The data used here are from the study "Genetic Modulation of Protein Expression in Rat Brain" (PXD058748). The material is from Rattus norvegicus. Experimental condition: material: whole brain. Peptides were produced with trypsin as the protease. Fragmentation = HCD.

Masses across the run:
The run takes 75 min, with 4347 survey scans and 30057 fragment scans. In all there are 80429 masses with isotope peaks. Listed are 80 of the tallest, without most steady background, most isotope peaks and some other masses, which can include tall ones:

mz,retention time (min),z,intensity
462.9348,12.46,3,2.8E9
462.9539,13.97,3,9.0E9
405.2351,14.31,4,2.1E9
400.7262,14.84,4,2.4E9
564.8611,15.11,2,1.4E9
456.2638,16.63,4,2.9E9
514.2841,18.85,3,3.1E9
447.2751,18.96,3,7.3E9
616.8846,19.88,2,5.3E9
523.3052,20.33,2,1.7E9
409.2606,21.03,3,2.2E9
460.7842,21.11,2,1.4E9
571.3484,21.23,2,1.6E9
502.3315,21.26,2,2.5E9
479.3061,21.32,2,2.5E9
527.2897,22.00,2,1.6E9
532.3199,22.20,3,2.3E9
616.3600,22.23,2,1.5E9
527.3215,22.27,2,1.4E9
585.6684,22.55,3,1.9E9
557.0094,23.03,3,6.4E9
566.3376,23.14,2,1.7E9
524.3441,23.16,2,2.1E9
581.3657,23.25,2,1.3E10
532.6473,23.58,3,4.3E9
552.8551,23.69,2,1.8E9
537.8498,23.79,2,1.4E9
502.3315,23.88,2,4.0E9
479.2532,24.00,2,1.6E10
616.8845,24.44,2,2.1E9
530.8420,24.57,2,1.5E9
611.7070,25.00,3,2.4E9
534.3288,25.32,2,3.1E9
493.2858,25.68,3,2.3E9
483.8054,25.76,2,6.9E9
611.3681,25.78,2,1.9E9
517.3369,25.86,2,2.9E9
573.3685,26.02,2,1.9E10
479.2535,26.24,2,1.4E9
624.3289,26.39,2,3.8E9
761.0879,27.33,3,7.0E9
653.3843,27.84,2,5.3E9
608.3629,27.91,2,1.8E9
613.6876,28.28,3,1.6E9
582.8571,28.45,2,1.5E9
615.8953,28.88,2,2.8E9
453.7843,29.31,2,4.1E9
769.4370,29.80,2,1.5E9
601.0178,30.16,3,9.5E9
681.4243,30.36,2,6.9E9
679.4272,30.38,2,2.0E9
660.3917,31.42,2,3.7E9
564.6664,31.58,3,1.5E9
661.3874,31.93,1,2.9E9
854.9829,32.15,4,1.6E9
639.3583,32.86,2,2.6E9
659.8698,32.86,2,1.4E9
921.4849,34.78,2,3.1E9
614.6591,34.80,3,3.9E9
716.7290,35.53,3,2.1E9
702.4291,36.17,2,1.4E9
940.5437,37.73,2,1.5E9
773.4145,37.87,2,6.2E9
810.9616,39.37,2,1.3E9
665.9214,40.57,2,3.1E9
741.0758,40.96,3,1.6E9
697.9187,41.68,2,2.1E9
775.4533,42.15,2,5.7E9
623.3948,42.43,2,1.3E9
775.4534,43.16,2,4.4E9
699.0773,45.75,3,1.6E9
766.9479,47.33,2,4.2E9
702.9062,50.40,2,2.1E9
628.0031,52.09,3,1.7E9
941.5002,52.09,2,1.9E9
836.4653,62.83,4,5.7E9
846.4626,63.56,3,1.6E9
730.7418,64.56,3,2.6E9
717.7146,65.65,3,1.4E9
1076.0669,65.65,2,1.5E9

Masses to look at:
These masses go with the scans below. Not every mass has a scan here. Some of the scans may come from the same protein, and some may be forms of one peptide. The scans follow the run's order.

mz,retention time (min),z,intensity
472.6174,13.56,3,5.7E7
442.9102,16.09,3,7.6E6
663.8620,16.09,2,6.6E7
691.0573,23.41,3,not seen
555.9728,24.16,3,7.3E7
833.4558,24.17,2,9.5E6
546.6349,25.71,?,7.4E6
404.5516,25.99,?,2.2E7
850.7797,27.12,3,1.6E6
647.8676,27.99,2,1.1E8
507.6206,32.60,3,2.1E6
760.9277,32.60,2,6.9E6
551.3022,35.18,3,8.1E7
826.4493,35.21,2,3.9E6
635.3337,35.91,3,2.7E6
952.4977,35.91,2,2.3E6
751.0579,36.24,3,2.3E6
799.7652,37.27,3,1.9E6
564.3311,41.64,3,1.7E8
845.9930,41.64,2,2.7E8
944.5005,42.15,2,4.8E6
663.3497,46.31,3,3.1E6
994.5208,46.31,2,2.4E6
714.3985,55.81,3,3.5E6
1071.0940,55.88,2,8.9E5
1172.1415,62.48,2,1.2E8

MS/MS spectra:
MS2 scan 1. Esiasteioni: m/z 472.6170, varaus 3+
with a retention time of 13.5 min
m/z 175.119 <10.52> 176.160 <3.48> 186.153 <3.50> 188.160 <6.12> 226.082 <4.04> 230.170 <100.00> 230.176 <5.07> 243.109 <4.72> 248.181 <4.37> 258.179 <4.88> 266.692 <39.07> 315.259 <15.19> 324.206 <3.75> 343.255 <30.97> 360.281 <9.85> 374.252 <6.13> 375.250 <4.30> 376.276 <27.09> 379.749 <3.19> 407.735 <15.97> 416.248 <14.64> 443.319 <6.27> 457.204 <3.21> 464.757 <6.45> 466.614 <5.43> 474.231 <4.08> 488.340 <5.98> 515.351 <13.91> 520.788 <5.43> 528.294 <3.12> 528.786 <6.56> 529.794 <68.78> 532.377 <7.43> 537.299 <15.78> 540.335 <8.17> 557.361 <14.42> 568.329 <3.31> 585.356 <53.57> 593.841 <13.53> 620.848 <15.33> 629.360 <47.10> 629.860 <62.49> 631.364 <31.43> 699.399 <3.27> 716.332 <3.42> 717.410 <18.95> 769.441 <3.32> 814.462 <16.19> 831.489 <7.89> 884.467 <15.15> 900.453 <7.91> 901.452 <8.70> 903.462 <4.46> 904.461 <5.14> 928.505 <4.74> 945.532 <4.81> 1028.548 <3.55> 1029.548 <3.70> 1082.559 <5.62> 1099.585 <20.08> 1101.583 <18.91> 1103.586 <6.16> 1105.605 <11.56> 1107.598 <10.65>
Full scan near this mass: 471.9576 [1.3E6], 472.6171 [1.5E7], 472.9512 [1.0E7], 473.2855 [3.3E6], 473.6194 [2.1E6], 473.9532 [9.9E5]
Sequence: (+229.16)-LQNPSDRK(+229.16)
Match probability: 0.99
Explained peaks:
ion	m/z
y1	376.276
y2	532.377
y2^2	266.692
y3^2	324.206
y5	831.489
y5^2	416.248
y6	945.532
y7^2	537.299
b1	343.255
b3	585.356
b5	769.441
b6	884.467
b7^2	520.788
y2-17	515.351
y2-17^2	258.179
y4-17	717.410
y5-17	814.462
y5-17^2	407.735
y6-17	928.505
y6-17^2	464.757
y7-18^2	528.294
y7-17^2	528.786
b3-17	568.329
a1	315.259
a2	443.319
a3	557.361
prec-18^3	466.614
int QN	243.109
cleaved tag	230.170

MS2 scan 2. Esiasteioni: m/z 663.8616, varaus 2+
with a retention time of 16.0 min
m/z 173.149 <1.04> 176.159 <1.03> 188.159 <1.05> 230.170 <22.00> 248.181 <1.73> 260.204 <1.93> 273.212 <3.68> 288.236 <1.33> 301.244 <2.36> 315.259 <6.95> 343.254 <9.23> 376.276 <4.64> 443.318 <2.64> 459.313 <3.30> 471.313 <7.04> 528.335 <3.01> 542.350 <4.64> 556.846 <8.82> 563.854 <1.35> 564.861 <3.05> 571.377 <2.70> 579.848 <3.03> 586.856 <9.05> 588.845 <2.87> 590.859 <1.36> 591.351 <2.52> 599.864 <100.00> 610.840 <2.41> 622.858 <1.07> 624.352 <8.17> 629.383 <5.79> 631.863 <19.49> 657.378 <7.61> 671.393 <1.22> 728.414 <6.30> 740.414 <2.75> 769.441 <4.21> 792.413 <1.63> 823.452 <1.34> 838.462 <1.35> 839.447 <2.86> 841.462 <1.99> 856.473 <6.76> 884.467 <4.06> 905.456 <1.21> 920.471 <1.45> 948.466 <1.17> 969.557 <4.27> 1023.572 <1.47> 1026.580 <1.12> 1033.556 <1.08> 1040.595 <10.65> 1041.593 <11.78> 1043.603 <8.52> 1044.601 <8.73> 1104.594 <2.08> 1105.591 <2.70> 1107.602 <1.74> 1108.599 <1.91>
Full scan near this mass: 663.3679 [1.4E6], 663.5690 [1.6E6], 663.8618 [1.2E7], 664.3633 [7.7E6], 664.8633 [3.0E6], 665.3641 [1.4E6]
Sequence: (+229.16)-LQGEM(+15.99)M(+15.99)K(+229.16)
Match probability: 0.90
Explained peaks:
ion	m/z
y1	376.276
b1	343.254
b2	471.313
b3	528.335
b4	657.378
y2-64	459.313
y5-64	792.413
y6-64	920.471
b5-64	740.414
a1	315.259
a2	443.318
a4	629.383
prec-64^2	631.863
cleaved tag	230.170

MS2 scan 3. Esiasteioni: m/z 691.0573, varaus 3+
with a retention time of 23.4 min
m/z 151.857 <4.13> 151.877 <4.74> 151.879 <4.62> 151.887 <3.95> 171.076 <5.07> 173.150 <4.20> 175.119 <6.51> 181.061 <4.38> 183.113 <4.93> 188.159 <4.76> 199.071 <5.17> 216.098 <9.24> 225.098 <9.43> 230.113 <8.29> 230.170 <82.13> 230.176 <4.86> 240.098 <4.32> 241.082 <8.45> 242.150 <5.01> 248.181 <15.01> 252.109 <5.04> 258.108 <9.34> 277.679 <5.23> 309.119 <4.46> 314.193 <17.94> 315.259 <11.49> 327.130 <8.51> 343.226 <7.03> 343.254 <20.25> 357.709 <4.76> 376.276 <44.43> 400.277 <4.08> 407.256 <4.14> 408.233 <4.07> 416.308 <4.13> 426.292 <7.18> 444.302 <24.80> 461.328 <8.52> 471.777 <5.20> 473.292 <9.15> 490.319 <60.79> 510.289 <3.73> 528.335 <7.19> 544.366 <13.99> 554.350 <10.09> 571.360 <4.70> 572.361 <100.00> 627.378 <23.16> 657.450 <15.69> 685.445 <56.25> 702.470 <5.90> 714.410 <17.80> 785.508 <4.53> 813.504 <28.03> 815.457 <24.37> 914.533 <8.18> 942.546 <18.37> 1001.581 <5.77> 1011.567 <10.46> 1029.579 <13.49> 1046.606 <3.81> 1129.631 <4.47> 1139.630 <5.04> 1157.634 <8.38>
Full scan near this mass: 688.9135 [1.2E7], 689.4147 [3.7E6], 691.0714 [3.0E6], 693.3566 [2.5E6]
Sequence: (+229.16)-LTQIQESQVTSHNK(+229.16)
Match probability: 0.99
Explained peaks:
ion	m/z
y1	376.276
y2	490.319
y3	627.378
y3^2	314.193
y4	714.410
y4^2	357.709
y5	815.457
y5^2	408.233
y6	914.533
b1	343.254
b2	444.302
b3	572.361
b4	685.445
b5	813.504
b6	942.546
b7	1029.579
b8	1157.634
y2-17	473.292
b2-18	426.292
b3-18	554.350
b7-18	1011.567
b8-18	1139.630
a1	315.259
a2	416.308
a3	544.366
a4	657.450
a5	785.508
a7	1001.581
int SQ	216.098
int SH	225.098
int TQ	230.113
int QE-18	240.098
int QI	242.150
int HN	252.109
int QE	258.108
cleaved tag	230.170

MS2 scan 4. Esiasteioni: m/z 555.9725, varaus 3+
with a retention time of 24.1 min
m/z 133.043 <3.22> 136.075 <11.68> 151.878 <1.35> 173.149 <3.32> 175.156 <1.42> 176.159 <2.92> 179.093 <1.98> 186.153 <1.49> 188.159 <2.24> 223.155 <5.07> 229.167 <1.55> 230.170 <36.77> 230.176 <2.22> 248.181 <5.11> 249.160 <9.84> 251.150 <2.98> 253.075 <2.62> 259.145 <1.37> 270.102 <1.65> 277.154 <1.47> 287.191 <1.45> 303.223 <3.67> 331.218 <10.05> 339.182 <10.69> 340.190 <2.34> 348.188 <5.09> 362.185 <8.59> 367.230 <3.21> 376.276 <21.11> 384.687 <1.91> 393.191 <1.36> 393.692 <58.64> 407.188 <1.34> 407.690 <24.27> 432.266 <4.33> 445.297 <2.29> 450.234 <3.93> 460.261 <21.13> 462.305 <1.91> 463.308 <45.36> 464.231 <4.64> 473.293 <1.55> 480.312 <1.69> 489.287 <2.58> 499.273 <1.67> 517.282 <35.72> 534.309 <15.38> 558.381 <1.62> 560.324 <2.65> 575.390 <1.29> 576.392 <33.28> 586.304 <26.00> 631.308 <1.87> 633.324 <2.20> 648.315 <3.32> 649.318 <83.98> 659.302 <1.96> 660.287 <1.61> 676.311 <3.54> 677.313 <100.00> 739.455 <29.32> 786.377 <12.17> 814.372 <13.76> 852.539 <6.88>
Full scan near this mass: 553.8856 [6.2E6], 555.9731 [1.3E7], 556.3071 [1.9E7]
Sequence: (+229.16)-TEGC(+57.02)HLYLSK(+229.16)
Match probability: 0.99
Explained peaks:
ion	m/z
y1	376.276
y2	463.308
y3	576.392
y4	739.455
y5	852.539
b1	331.218
b2	460.261
b3	517.282
b4	677.313
b5	814.372
b5^2	407.690
b6^2	464.231
y2-18	445.297
y2-18^2	223.155
y3-18	558.381
b3-18	499.273
b4-18	659.302
a1	303.223
a2	432.266
a3	489.287
a4	649.318
a5	786.377
int LY-28	249.160
int HL	251.150
int LY	277.154
immonium C(cam)	133.043
immonium Y	136.075
cleaved tag	230.170

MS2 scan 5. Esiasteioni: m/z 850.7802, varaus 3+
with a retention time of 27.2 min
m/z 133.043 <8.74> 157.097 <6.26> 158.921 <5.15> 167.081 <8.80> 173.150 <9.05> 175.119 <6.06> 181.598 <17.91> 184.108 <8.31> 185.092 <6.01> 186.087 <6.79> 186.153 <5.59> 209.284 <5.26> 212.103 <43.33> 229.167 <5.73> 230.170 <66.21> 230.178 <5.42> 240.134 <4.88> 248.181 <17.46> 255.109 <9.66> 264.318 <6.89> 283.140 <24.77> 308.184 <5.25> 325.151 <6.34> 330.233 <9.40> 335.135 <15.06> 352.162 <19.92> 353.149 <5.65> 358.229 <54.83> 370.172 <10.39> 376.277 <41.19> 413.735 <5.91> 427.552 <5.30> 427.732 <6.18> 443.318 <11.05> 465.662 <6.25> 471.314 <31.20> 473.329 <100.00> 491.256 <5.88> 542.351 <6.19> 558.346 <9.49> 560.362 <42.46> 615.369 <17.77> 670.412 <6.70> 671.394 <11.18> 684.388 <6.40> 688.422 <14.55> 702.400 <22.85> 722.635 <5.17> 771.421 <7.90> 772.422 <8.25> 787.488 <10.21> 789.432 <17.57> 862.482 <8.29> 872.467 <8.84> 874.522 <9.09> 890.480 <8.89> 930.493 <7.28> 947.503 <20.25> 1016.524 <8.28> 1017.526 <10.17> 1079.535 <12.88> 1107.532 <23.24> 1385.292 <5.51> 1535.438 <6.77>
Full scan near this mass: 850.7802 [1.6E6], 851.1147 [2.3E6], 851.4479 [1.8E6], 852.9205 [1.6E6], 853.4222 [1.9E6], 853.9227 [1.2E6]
Sequence: (+229.16)-QISGSSTGC(+57.02)LSSPNASVQSPK(+229.16)
Match probability: 0.99
Explained peaks:
ion	m/z
y1	376.277
y2	473.329
y3	560.362
y4	688.422
y5	787.488
y6	874.522
b1	358.229
b2	471.314
b3	558.346
b4	615.369
b5	702.400
b6	789.432
b7	890.480
b8	947.503
b9	1107.532
y3-18	542.351
y4-18	670.412
y4-17	671.394
b5-18	684.388
b6-18	771.421
b7-18	872.467
a1	330.233
a2	443.318
a7	862.482
a9	1079.535
int SP-28	157.097
int SP-18	167.081
int PN-28	184.108
int SP	185.092
int NA	186.087
int PN	212.103
int PNA	283.140
int SPNA	370.172
immonium C(cam)	133.043
cleaved tag	230.170

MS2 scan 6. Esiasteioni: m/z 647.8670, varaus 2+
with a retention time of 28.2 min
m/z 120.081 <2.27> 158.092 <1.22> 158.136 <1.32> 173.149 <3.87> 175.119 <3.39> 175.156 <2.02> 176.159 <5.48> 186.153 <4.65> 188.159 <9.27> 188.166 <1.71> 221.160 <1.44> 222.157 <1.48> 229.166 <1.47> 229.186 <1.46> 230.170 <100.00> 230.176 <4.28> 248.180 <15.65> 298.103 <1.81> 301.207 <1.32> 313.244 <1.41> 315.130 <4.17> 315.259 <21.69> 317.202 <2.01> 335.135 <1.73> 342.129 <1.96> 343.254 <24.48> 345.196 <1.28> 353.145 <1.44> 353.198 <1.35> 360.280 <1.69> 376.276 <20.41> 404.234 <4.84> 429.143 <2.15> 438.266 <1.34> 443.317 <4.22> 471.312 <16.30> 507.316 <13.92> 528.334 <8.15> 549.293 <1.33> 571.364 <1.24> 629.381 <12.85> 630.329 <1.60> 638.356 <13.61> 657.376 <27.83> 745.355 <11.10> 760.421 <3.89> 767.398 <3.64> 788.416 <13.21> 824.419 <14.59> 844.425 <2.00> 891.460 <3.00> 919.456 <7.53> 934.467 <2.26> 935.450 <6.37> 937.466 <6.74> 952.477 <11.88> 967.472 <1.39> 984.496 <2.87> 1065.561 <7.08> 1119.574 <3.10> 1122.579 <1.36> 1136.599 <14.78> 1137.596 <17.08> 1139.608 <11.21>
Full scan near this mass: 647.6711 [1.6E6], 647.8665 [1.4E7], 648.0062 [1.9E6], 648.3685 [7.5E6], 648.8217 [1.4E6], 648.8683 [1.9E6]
Relative to scan 2, the neutral mass is about 31.99 Da lighter. The peaks in common include scan 2's b1, b2, b3, b4 and y1.
Sequence: (+229.16)-LQGEMMK(+229.16)
Match probability: 0.99
Explained peaks:
ion	m/z
y1	376.276
y2	507.316
y3	638.356
y4	767.398
y5	824.419
y6	952.477
b1	343.254
b2	471.312
b3	528.334
b4	657.376
b5	788.416
b6	919.456
y6-18	934.467
y6-17	935.450
a1	315.259
a2	443.317
a4	629.381
a5	760.421
a6	891.460
int QGE	315.130
cleaved tag	230.170

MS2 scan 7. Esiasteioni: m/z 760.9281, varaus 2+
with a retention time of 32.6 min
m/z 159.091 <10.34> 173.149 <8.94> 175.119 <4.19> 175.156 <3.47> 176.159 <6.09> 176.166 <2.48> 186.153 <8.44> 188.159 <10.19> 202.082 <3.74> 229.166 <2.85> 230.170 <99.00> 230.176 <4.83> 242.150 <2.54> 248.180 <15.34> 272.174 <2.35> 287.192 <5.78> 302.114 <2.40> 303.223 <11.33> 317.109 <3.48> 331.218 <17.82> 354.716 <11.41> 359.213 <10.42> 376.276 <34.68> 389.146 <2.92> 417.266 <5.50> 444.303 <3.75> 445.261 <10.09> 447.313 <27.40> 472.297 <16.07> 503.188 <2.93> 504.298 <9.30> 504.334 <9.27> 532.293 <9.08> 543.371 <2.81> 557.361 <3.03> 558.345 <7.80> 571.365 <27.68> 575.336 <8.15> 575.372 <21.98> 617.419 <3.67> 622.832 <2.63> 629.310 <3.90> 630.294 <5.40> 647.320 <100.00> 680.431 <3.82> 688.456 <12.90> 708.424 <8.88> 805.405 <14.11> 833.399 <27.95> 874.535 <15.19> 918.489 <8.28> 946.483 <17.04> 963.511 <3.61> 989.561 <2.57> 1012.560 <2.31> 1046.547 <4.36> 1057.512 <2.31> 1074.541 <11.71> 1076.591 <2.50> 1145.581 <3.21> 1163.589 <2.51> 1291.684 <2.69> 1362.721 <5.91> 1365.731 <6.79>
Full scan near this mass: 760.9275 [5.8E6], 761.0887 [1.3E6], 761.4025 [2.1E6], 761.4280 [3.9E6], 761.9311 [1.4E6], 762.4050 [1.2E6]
Sequence: (+229.16)-TNSDWLQAK(+229.16)
Match probability: 0.99
Explained peaks:
ion	m/z
y1	376.276
y2	447.313
y3	575.372
y4	688.456
y5	874.535
y6	989.561
y7	1076.591
b1	331.218
b2	445.261
b3	532.293
b4	647.320
b5	833.399
b6	946.483
b7	1074.541
b8	1145.581
y3-18	557.361
y3-17	558.345
b4-18	629.310
b4-17	630.294
b7-17	1057.512
a1	303.223
a2	417.266
a3	504.298
a5	805.405
a6	918.489
a7	1046.547
int NS	202.082
int LQ	242.150
int DW	302.114
int NSD	317.109
int SDW	389.146
int NSDW	503.188
immonium W	159.091
cleaved tag	230.170
Likely also present: (+229.16)-EIVHIQAGQC(+57.02)GNQIGAK(+229.16) [z=3] - b2 472.297, y3 504.334, b3 571.365, y4 617.419, b4 708.424

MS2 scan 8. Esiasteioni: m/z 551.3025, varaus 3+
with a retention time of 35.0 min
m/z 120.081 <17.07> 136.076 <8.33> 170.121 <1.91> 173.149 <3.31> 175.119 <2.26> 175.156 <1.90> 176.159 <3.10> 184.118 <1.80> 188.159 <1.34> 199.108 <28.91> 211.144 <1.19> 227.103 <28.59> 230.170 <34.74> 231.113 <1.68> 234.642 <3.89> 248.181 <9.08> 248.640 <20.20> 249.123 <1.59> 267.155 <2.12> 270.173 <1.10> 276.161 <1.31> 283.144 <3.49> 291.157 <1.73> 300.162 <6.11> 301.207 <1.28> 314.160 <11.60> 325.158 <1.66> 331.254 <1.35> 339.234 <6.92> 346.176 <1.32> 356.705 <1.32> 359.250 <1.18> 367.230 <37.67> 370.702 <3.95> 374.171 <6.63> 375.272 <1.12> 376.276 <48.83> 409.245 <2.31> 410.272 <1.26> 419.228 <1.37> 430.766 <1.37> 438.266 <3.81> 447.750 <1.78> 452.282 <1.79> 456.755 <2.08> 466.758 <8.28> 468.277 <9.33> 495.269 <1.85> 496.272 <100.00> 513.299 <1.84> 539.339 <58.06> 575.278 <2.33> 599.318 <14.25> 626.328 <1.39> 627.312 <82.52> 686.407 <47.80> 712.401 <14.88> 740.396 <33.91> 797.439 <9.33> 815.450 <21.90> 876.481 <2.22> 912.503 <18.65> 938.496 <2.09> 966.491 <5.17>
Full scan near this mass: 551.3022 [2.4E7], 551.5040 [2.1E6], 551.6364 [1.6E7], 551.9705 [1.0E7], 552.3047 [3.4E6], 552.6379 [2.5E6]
Sequence: (+229.16)-HEMLPEFYK(+229.16)
Match probability: 0.99
Explained peaks:
ion	m/z
y1	376.276
y2	539.339
y2^2	270.173
y3	686.407
y4	815.450
y5	912.503
y5^2	456.755
y6^2	513.299
b1	367.230
b1^2	184.118
b2	496.272
b2^2	248.640
b3	627.312
b3^2	314.160
b4	740.396
b4^2	370.702
b5^2	419.228
b6	966.491
y1-17	359.250
y4-18	797.439
y5-18^2	447.750
a1	339.234
a2	468.277
a3	599.318
a4	712.401
a6	938.496
int PE-28	199.108
int LP	211.144
int PE	227.103
int EML	374.171
immonium F	120.081
immonium Y	136.076
cleaved tag	230.170

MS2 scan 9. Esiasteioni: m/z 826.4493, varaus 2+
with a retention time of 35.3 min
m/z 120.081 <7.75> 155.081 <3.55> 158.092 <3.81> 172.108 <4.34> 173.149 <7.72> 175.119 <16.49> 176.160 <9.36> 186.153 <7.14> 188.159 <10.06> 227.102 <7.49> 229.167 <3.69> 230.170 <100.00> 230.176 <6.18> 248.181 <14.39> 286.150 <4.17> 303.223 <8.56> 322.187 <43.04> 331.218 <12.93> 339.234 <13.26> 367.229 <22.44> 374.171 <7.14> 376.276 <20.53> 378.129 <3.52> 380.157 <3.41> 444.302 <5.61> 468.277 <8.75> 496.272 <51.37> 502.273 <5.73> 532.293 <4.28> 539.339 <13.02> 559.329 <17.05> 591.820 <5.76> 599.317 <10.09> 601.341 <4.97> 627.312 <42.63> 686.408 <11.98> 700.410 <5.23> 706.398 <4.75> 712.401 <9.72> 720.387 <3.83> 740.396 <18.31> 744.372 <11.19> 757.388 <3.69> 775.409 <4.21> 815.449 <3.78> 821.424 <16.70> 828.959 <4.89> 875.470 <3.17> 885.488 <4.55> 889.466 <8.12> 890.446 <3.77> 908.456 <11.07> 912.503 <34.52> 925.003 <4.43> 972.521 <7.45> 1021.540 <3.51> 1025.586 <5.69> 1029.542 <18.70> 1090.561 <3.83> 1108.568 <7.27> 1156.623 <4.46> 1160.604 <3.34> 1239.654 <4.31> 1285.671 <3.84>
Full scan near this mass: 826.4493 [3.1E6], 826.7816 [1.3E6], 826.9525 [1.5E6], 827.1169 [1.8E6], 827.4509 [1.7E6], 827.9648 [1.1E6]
Same neutral mass as scan 8, in a different charge state and at about the same time. Shared peaks include scan 8's b2, b3, b4, y1, y2, y3, y4 and y5.
Sequence: (+229.16)-HEMLPEFYK(+229.16)
Match probability: 0.99
Explained peaks:
ion	m/z
y1	376.276
y2	539.339
y3	686.408
y4	815.449
y5	912.503
y6	1025.586
y7	1156.623
y8	1285.671
b1	367.229
b2	496.272
b3	627.312
b4	740.396
a1	339.234
a2	468.277
a3	599.317
a4	712.401
int EML	374.171
immonium F	120.081
cleaved tag	230.170

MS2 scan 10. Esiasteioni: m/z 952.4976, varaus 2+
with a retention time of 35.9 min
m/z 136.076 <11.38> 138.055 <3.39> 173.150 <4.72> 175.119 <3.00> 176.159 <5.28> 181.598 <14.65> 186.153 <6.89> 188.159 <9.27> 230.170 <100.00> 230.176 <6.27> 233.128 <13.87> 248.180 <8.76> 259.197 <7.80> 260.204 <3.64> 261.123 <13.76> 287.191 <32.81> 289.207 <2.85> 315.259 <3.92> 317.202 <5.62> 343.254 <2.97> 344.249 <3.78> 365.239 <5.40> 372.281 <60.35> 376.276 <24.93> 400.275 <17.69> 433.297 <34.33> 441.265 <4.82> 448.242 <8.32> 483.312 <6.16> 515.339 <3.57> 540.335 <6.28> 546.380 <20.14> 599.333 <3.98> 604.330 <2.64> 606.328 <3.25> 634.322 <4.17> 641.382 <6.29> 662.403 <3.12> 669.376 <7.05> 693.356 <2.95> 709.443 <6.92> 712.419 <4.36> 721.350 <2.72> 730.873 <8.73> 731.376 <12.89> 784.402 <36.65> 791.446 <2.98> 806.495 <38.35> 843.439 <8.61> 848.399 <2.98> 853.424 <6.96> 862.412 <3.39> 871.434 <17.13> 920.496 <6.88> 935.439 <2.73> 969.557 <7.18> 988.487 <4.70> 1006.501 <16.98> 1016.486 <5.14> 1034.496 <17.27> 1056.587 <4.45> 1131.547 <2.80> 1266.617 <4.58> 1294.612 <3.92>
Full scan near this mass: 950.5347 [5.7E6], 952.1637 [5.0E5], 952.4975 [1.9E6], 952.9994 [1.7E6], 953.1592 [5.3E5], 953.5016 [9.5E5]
Sequence: (+229.16)-GIM(+15.99)GEDSYPYIGK(+229.16)
Match probability: 0.99
Explained peaks:
ion	m/z
y1	376.276
y2	433.297
y3	546.380
y4	709.443
y5	806.495
y6	969.557
y7	1056.587
b1	287.191
b2	400.275
b4	604.330
b6	848.399
b7	935.439
b3-64	483.312
b4-64	540.335
b5-64	669.376
b6-64	784.402
b7-64	871.434
b8-64	1034.496
b9-64	1131.547
b10-64	1294.612
a1	259.197
a2	372.281
prec-64^2	920.496
immonium Y	136.076
cleaved tag	230.170

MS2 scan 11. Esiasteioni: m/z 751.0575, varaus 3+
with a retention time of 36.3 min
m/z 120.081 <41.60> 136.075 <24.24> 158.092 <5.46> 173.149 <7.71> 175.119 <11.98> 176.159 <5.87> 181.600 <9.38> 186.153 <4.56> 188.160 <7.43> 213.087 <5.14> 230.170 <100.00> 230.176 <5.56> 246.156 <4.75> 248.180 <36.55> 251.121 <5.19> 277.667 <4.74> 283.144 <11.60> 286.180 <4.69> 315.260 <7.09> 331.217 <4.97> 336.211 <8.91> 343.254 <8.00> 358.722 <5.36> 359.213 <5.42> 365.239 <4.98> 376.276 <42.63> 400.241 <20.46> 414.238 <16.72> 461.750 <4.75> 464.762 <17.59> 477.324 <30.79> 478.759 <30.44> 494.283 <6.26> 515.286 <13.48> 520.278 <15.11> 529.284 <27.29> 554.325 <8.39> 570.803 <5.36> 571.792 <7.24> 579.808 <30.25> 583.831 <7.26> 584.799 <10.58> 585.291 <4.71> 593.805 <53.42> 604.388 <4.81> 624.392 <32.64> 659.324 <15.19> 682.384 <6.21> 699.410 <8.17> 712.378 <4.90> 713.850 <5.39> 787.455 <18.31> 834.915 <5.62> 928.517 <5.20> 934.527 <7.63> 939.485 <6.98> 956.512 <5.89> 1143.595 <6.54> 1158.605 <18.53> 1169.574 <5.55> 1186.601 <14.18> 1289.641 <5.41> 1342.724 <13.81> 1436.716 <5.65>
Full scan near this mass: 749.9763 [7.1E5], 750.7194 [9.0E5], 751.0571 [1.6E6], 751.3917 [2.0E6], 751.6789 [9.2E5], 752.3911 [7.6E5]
Sequence: (+229.16)-RANQQETEMFYFTK(+229.16)
Match probability: 0.99
Explained peaks:
ion	m/z
y1	376.276
y2	477.324
y3	624.392
y4	787.455
y5	934.527
b3^2	286.180
b4	699.410
b5^2	414.238
b6	956.512
b6^2	478.759
b7^2	529.284
b8	1186.601
b8^2	593.805
b9^2	659.324
b3-17	554.325
b3-17^2	277.667
b4-17	682.384
b6-17	939.485
b7-18^2	520.278
b8-17	1169.574
b8-18^2	584.799
b8-17^2	585.291
a6	928.517
a8	1158.605
immonium F	120.081
immonium Y	136.075
cleaved tag	230.170

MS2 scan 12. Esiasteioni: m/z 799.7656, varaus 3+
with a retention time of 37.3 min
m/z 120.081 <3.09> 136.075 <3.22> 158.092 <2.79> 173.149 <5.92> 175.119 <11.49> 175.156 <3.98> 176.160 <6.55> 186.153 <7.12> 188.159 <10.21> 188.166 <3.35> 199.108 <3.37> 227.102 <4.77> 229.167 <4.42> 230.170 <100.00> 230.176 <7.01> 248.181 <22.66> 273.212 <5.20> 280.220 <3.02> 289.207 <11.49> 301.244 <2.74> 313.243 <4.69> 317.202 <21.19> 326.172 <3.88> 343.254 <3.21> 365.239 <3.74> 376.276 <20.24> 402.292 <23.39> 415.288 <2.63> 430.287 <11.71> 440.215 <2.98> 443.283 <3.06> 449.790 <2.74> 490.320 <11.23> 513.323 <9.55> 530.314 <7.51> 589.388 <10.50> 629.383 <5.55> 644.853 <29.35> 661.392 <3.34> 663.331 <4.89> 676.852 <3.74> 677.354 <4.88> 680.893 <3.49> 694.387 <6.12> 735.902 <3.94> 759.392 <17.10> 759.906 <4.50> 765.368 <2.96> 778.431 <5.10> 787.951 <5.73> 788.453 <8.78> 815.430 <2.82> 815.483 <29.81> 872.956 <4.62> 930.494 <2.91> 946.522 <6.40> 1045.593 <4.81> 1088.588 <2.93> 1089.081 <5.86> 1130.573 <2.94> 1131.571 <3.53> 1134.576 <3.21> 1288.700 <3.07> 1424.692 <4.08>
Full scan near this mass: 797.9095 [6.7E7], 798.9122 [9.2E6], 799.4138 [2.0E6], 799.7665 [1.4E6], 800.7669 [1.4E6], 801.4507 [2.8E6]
Sequence: (+229.16)-SIMM(+15.99)DGK(+229.16)DVMPEVNK(+229.16)
Match probability: 0.50
Alternative assignments: (+229.16)-SIM(+15.99)MDGK(+229.16)DVMPEVNK(+229.16), probability 0.45
Explained peaks (first sequence):
ion	m/z
y1	376.276
y2	490.320
y3	589.388
y5	815.483
y6	946.522
y7	1045.593
y10^2	787.951
b1	317.202
b2	430.287
b8^2	676.852
b5-64	759.392
b8-64	1288.700
a1	289.207
a2	402.292
prec-64^3	778.431
int PEV	326.172
int PEVN	440.215
int DGK(+229.16)	530.314
int GK(+229.16)DV	629.383
int M(+15.99)DGK(+229.16)	677.354
cleaved tag	230.170
y10^2 isotope	788.453

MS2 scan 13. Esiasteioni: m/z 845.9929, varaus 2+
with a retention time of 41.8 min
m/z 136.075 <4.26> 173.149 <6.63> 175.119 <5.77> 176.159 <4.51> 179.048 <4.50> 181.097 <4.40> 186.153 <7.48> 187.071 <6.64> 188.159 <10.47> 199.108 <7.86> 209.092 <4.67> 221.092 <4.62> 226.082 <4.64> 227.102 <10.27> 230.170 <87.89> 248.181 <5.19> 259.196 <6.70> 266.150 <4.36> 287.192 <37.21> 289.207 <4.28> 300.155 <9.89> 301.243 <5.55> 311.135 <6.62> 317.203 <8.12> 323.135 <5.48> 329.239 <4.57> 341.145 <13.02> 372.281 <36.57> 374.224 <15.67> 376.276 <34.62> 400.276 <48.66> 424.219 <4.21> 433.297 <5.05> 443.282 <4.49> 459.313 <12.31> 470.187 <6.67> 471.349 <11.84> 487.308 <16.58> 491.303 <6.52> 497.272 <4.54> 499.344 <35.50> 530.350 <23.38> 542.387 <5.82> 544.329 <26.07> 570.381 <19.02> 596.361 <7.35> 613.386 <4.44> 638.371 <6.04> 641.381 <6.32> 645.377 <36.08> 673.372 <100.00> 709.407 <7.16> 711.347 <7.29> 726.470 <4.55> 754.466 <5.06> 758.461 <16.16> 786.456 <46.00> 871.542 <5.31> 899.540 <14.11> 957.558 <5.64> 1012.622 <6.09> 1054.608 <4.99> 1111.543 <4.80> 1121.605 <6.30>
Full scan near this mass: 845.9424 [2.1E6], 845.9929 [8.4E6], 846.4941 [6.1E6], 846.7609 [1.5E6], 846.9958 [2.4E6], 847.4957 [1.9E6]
Sequence: (+229.16)-GIVAPSVEAFDK(+229.16)
Match probability: 0.99
Explained peaks:
ion	m/z
y1	376.276
y2	491.303
y3	638.371
y4	709.407
y8	1121.605
b1	287.192
b2	400.276
b3	499.344
b4	570.381
b6	754.466
a1	259.196
a2	372.281
a3	471.349
a4	542.387
a6	726.470
int VEA	300.155
cleaved tag	230.170

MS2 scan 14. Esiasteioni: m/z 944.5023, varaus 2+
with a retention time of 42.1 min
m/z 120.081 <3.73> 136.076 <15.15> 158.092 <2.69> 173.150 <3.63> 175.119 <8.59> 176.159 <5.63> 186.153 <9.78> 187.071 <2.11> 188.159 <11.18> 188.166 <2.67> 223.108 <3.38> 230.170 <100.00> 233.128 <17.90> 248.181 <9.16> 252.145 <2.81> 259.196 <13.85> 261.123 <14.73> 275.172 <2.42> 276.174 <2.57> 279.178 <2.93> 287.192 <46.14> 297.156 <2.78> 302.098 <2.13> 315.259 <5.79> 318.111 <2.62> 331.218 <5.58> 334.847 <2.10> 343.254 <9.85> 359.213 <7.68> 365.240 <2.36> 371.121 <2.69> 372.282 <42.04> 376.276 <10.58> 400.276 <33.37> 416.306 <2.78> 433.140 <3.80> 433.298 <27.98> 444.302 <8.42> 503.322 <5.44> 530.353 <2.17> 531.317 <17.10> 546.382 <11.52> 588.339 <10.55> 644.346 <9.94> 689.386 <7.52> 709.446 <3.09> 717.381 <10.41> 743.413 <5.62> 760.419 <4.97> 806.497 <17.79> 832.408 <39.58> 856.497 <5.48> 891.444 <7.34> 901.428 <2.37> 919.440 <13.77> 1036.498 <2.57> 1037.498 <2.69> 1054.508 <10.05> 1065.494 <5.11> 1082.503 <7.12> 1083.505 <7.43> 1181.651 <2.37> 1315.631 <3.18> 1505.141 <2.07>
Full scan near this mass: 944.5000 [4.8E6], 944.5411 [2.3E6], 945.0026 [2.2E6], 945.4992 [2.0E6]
Compared with scan 10, the neutral mass is about 15.99 Da lighter. Recurring here: that scan's b1, b2, y1, y2, y3, y4 and y5. Moved by the same mass: scan 10's b4 to 588.339, b6 to 832.408, b7 to 919.440.
Sequence: (+229.16)-GIMGEDSYPYIGK(+229.16)
Match probability: 0.99
Explained peaks:
ion	m/z
y1	376.276
y2	433.298
y3	546.382
y4	709.446
y5	806.497
b1	287.192
b2	400.276
b3	531.317
b4	588.339
b5	717.381
b6	832.408
b7	919.440
b8	1082.503
b7-18	901.428
a1	259.196
a2	372.282
a3	503.322
a5	689.386
a7	891.444
a8	1054.508
int GE	187.071
int YP-28	233.128
int YP	261.123
int GED	302.098
int MGE	318.111
int MGED	433.140
immonium Y	136.076
cleaved tag	230.170
b8 isotope	1083.505

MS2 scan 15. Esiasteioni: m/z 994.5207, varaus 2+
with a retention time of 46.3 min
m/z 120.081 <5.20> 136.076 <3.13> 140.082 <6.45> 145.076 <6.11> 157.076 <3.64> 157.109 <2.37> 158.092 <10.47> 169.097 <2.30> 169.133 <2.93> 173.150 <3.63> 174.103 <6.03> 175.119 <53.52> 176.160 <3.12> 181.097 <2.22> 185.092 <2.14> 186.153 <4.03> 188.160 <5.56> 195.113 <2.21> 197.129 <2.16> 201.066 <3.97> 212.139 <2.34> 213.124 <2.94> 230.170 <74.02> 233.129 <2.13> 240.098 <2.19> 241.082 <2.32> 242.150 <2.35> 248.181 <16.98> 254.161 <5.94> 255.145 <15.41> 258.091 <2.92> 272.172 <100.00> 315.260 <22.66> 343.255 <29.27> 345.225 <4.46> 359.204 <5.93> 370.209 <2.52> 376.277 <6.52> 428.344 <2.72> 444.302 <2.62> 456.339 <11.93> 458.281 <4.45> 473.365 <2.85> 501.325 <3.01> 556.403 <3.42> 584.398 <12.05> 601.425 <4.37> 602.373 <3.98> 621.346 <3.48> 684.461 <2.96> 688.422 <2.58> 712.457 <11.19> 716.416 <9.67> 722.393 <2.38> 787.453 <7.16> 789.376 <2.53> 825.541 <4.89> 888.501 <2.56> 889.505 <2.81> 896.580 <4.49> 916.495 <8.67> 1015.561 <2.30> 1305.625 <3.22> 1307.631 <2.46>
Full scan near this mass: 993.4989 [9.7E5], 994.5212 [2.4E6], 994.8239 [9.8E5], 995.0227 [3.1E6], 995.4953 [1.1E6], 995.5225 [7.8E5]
Sequence: (+229.16)-LLQQLAMTGTEEGDPR
Match probability: 0.99
Explained peaks:
ion	m/z
y1	175.119
y2	272.172
b1	343.255
b2	456.339
b3	584.398
b4	712.457
b5	825.541
b6	896.580
y1-18	157.109
y1-17	158.092
y2-18	254.161
y2-17	255.145
a1	315.260
a2	428.344
a3	556.403
a4	684.461
int LQ	242.150
int LQQ	370.209
cleaved tag	230.170

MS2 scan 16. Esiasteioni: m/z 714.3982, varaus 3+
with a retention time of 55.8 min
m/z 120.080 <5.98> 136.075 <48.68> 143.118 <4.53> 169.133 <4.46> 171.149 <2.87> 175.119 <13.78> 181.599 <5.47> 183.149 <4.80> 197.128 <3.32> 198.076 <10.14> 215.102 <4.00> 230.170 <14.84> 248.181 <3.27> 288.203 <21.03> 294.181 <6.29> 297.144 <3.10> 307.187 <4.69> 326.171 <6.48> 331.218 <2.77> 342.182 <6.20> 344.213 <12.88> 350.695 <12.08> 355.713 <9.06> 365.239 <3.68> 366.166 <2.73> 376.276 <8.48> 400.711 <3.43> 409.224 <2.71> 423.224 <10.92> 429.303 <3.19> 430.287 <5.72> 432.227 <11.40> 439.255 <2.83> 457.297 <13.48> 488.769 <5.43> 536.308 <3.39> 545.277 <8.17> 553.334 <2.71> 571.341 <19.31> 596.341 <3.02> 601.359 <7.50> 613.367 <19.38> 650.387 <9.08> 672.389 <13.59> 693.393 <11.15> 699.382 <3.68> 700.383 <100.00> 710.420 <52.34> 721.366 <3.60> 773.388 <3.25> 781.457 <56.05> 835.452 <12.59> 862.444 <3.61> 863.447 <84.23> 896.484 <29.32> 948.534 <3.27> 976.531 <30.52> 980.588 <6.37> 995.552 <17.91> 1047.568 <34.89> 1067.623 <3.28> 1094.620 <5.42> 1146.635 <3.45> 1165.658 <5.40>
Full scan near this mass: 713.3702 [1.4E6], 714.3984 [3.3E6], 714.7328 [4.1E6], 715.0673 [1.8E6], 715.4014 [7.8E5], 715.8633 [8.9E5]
Sequence: (+229.16)-NINEYLAVVDAPPVELR
Match probability: 0.99
Explained peaks:
ion	m/z
y1	175.119
y2	288.203
y5	613.367
y5^2	307.187
y6	710.420
y6^2	355.713
y7	781.457
y8	896.484
y9	995.552
y10	1094.620
y11	1165.658
b1	344.213
b2	457.297
b3	571.341
b4	700.383
b5	863.447
b6	976.531
b7	1047.568
b8	1146.635
y5-17	596.341
y6-17	693.393
b3-18	553.334
a2	429.303
a4	672.389
a5	835.452
a6	948.534
int PV-28	169.133
int PV	197.128
int VD	215.102
int PPV	294.181
int PVE	326.171
int PPVE	423.224
int PVEL	439.255
int PPVEL	536.308
immonium Y	136.075
cleaved tag	230.170

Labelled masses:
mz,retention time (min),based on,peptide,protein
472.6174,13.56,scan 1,(+229.16)-LQNPSDRK(+229.16),Vapa
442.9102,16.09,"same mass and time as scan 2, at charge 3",(+229.16)-LQGEM(+15.99)M(+15.99)K(+229.16),Vapa
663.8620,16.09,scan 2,(+229.16)-LQGEM(+15.99)M(+15.99)K(+229.16),Vapa
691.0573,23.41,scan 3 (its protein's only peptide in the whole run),(+229.16)-LTQIQESQVTSHNK(+229.16),Rtf1 (rests on one peptide)
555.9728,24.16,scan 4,(+229.16)-TEGC(+57.02)HLYLSK(+229.16),Cap2
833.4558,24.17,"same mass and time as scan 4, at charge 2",(+229.16)-TEGC(+57.02)HLYLSK(+229.16),Cap2
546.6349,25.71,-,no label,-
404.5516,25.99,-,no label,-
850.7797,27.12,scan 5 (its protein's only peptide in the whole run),(+229.16)-QISGSSTGC(+57.02)LSSPNASVQSPK(+229.16),Ivns1abp (rests on one peptide)
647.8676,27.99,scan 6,(+229.16)-LQGEMMK(+229.16),Vapa
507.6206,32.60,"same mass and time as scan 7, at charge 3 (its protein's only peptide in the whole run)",(+229.16)-TNSDWLQAK(+229.16),Nudt12 (rests on one peptide)
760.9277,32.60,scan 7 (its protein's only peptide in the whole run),(+229.16)-TNSDWLQAK(+229.16),Nudt12 (rests on one peptide)
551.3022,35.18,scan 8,(+229.16)-HEMLPEFYK(+229.16),Cand1
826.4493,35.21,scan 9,(+229.16)-HEMLPEFYK(+229.16),Cand1
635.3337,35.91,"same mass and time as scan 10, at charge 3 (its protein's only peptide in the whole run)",(+229.16)-GIM(+15.99)GEDSYPYIGK(+229.16),Ctsh (rests on one peptide)
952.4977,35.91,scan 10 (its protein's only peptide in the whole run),(+229.16)-GIM(+15.99)GEDSYPYIGK(+229.16),Ctsh (rests on one peptide)
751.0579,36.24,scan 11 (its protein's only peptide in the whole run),(+229.16)-RANQQETEMFYFTK(+229.16),Srgap3 (rests on one peptide)
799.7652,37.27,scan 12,(+229.16)-SIMM(+15.99)DGK(+229.16)DVMPEVNK(+229.16) (site uncertain),Gpi
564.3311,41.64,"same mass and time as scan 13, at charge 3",(+229.16)-GIVAPSVEAFDK(+229.16),Cap2
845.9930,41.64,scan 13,(+229.16)-GIVAPSVEAFDK(+229.16),Cap2
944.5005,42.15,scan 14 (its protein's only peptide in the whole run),(+229.16)-GIMGEDSYPYIGK(+229.16),Ctsh (rests on one peptide)
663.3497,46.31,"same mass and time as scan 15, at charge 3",(+229.16)-LLQQLAMTGTEEGDPR,Gapvd1
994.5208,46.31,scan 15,(+229.16)-LLQQLAMTGTEEGDPR,Gapvd1
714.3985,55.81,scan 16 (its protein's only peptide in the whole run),(+229.16)-NINEYLAVVDAPPVELR,Foxred1 (rests on one peptide)
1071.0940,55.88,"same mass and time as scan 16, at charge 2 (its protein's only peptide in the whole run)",(+229.16)-NINEYLAVVDAPPVELR,Foxred1 (rests on one peptide)
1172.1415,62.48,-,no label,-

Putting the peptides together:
- Scans 1, 2 and 6: 2 peptides of Vesicle-associated membrane protein-associated protein A (Vapa, Q9Z270). These scans cover residues 39-46 and 182-188 of its 249 residues.
- Scans 4 and 13: 2 peptides of Adenylyl cyclase-associated protein 2 (Cap2, P52481). These scans cover residues 41-52 and 416-425 of its 477 residues.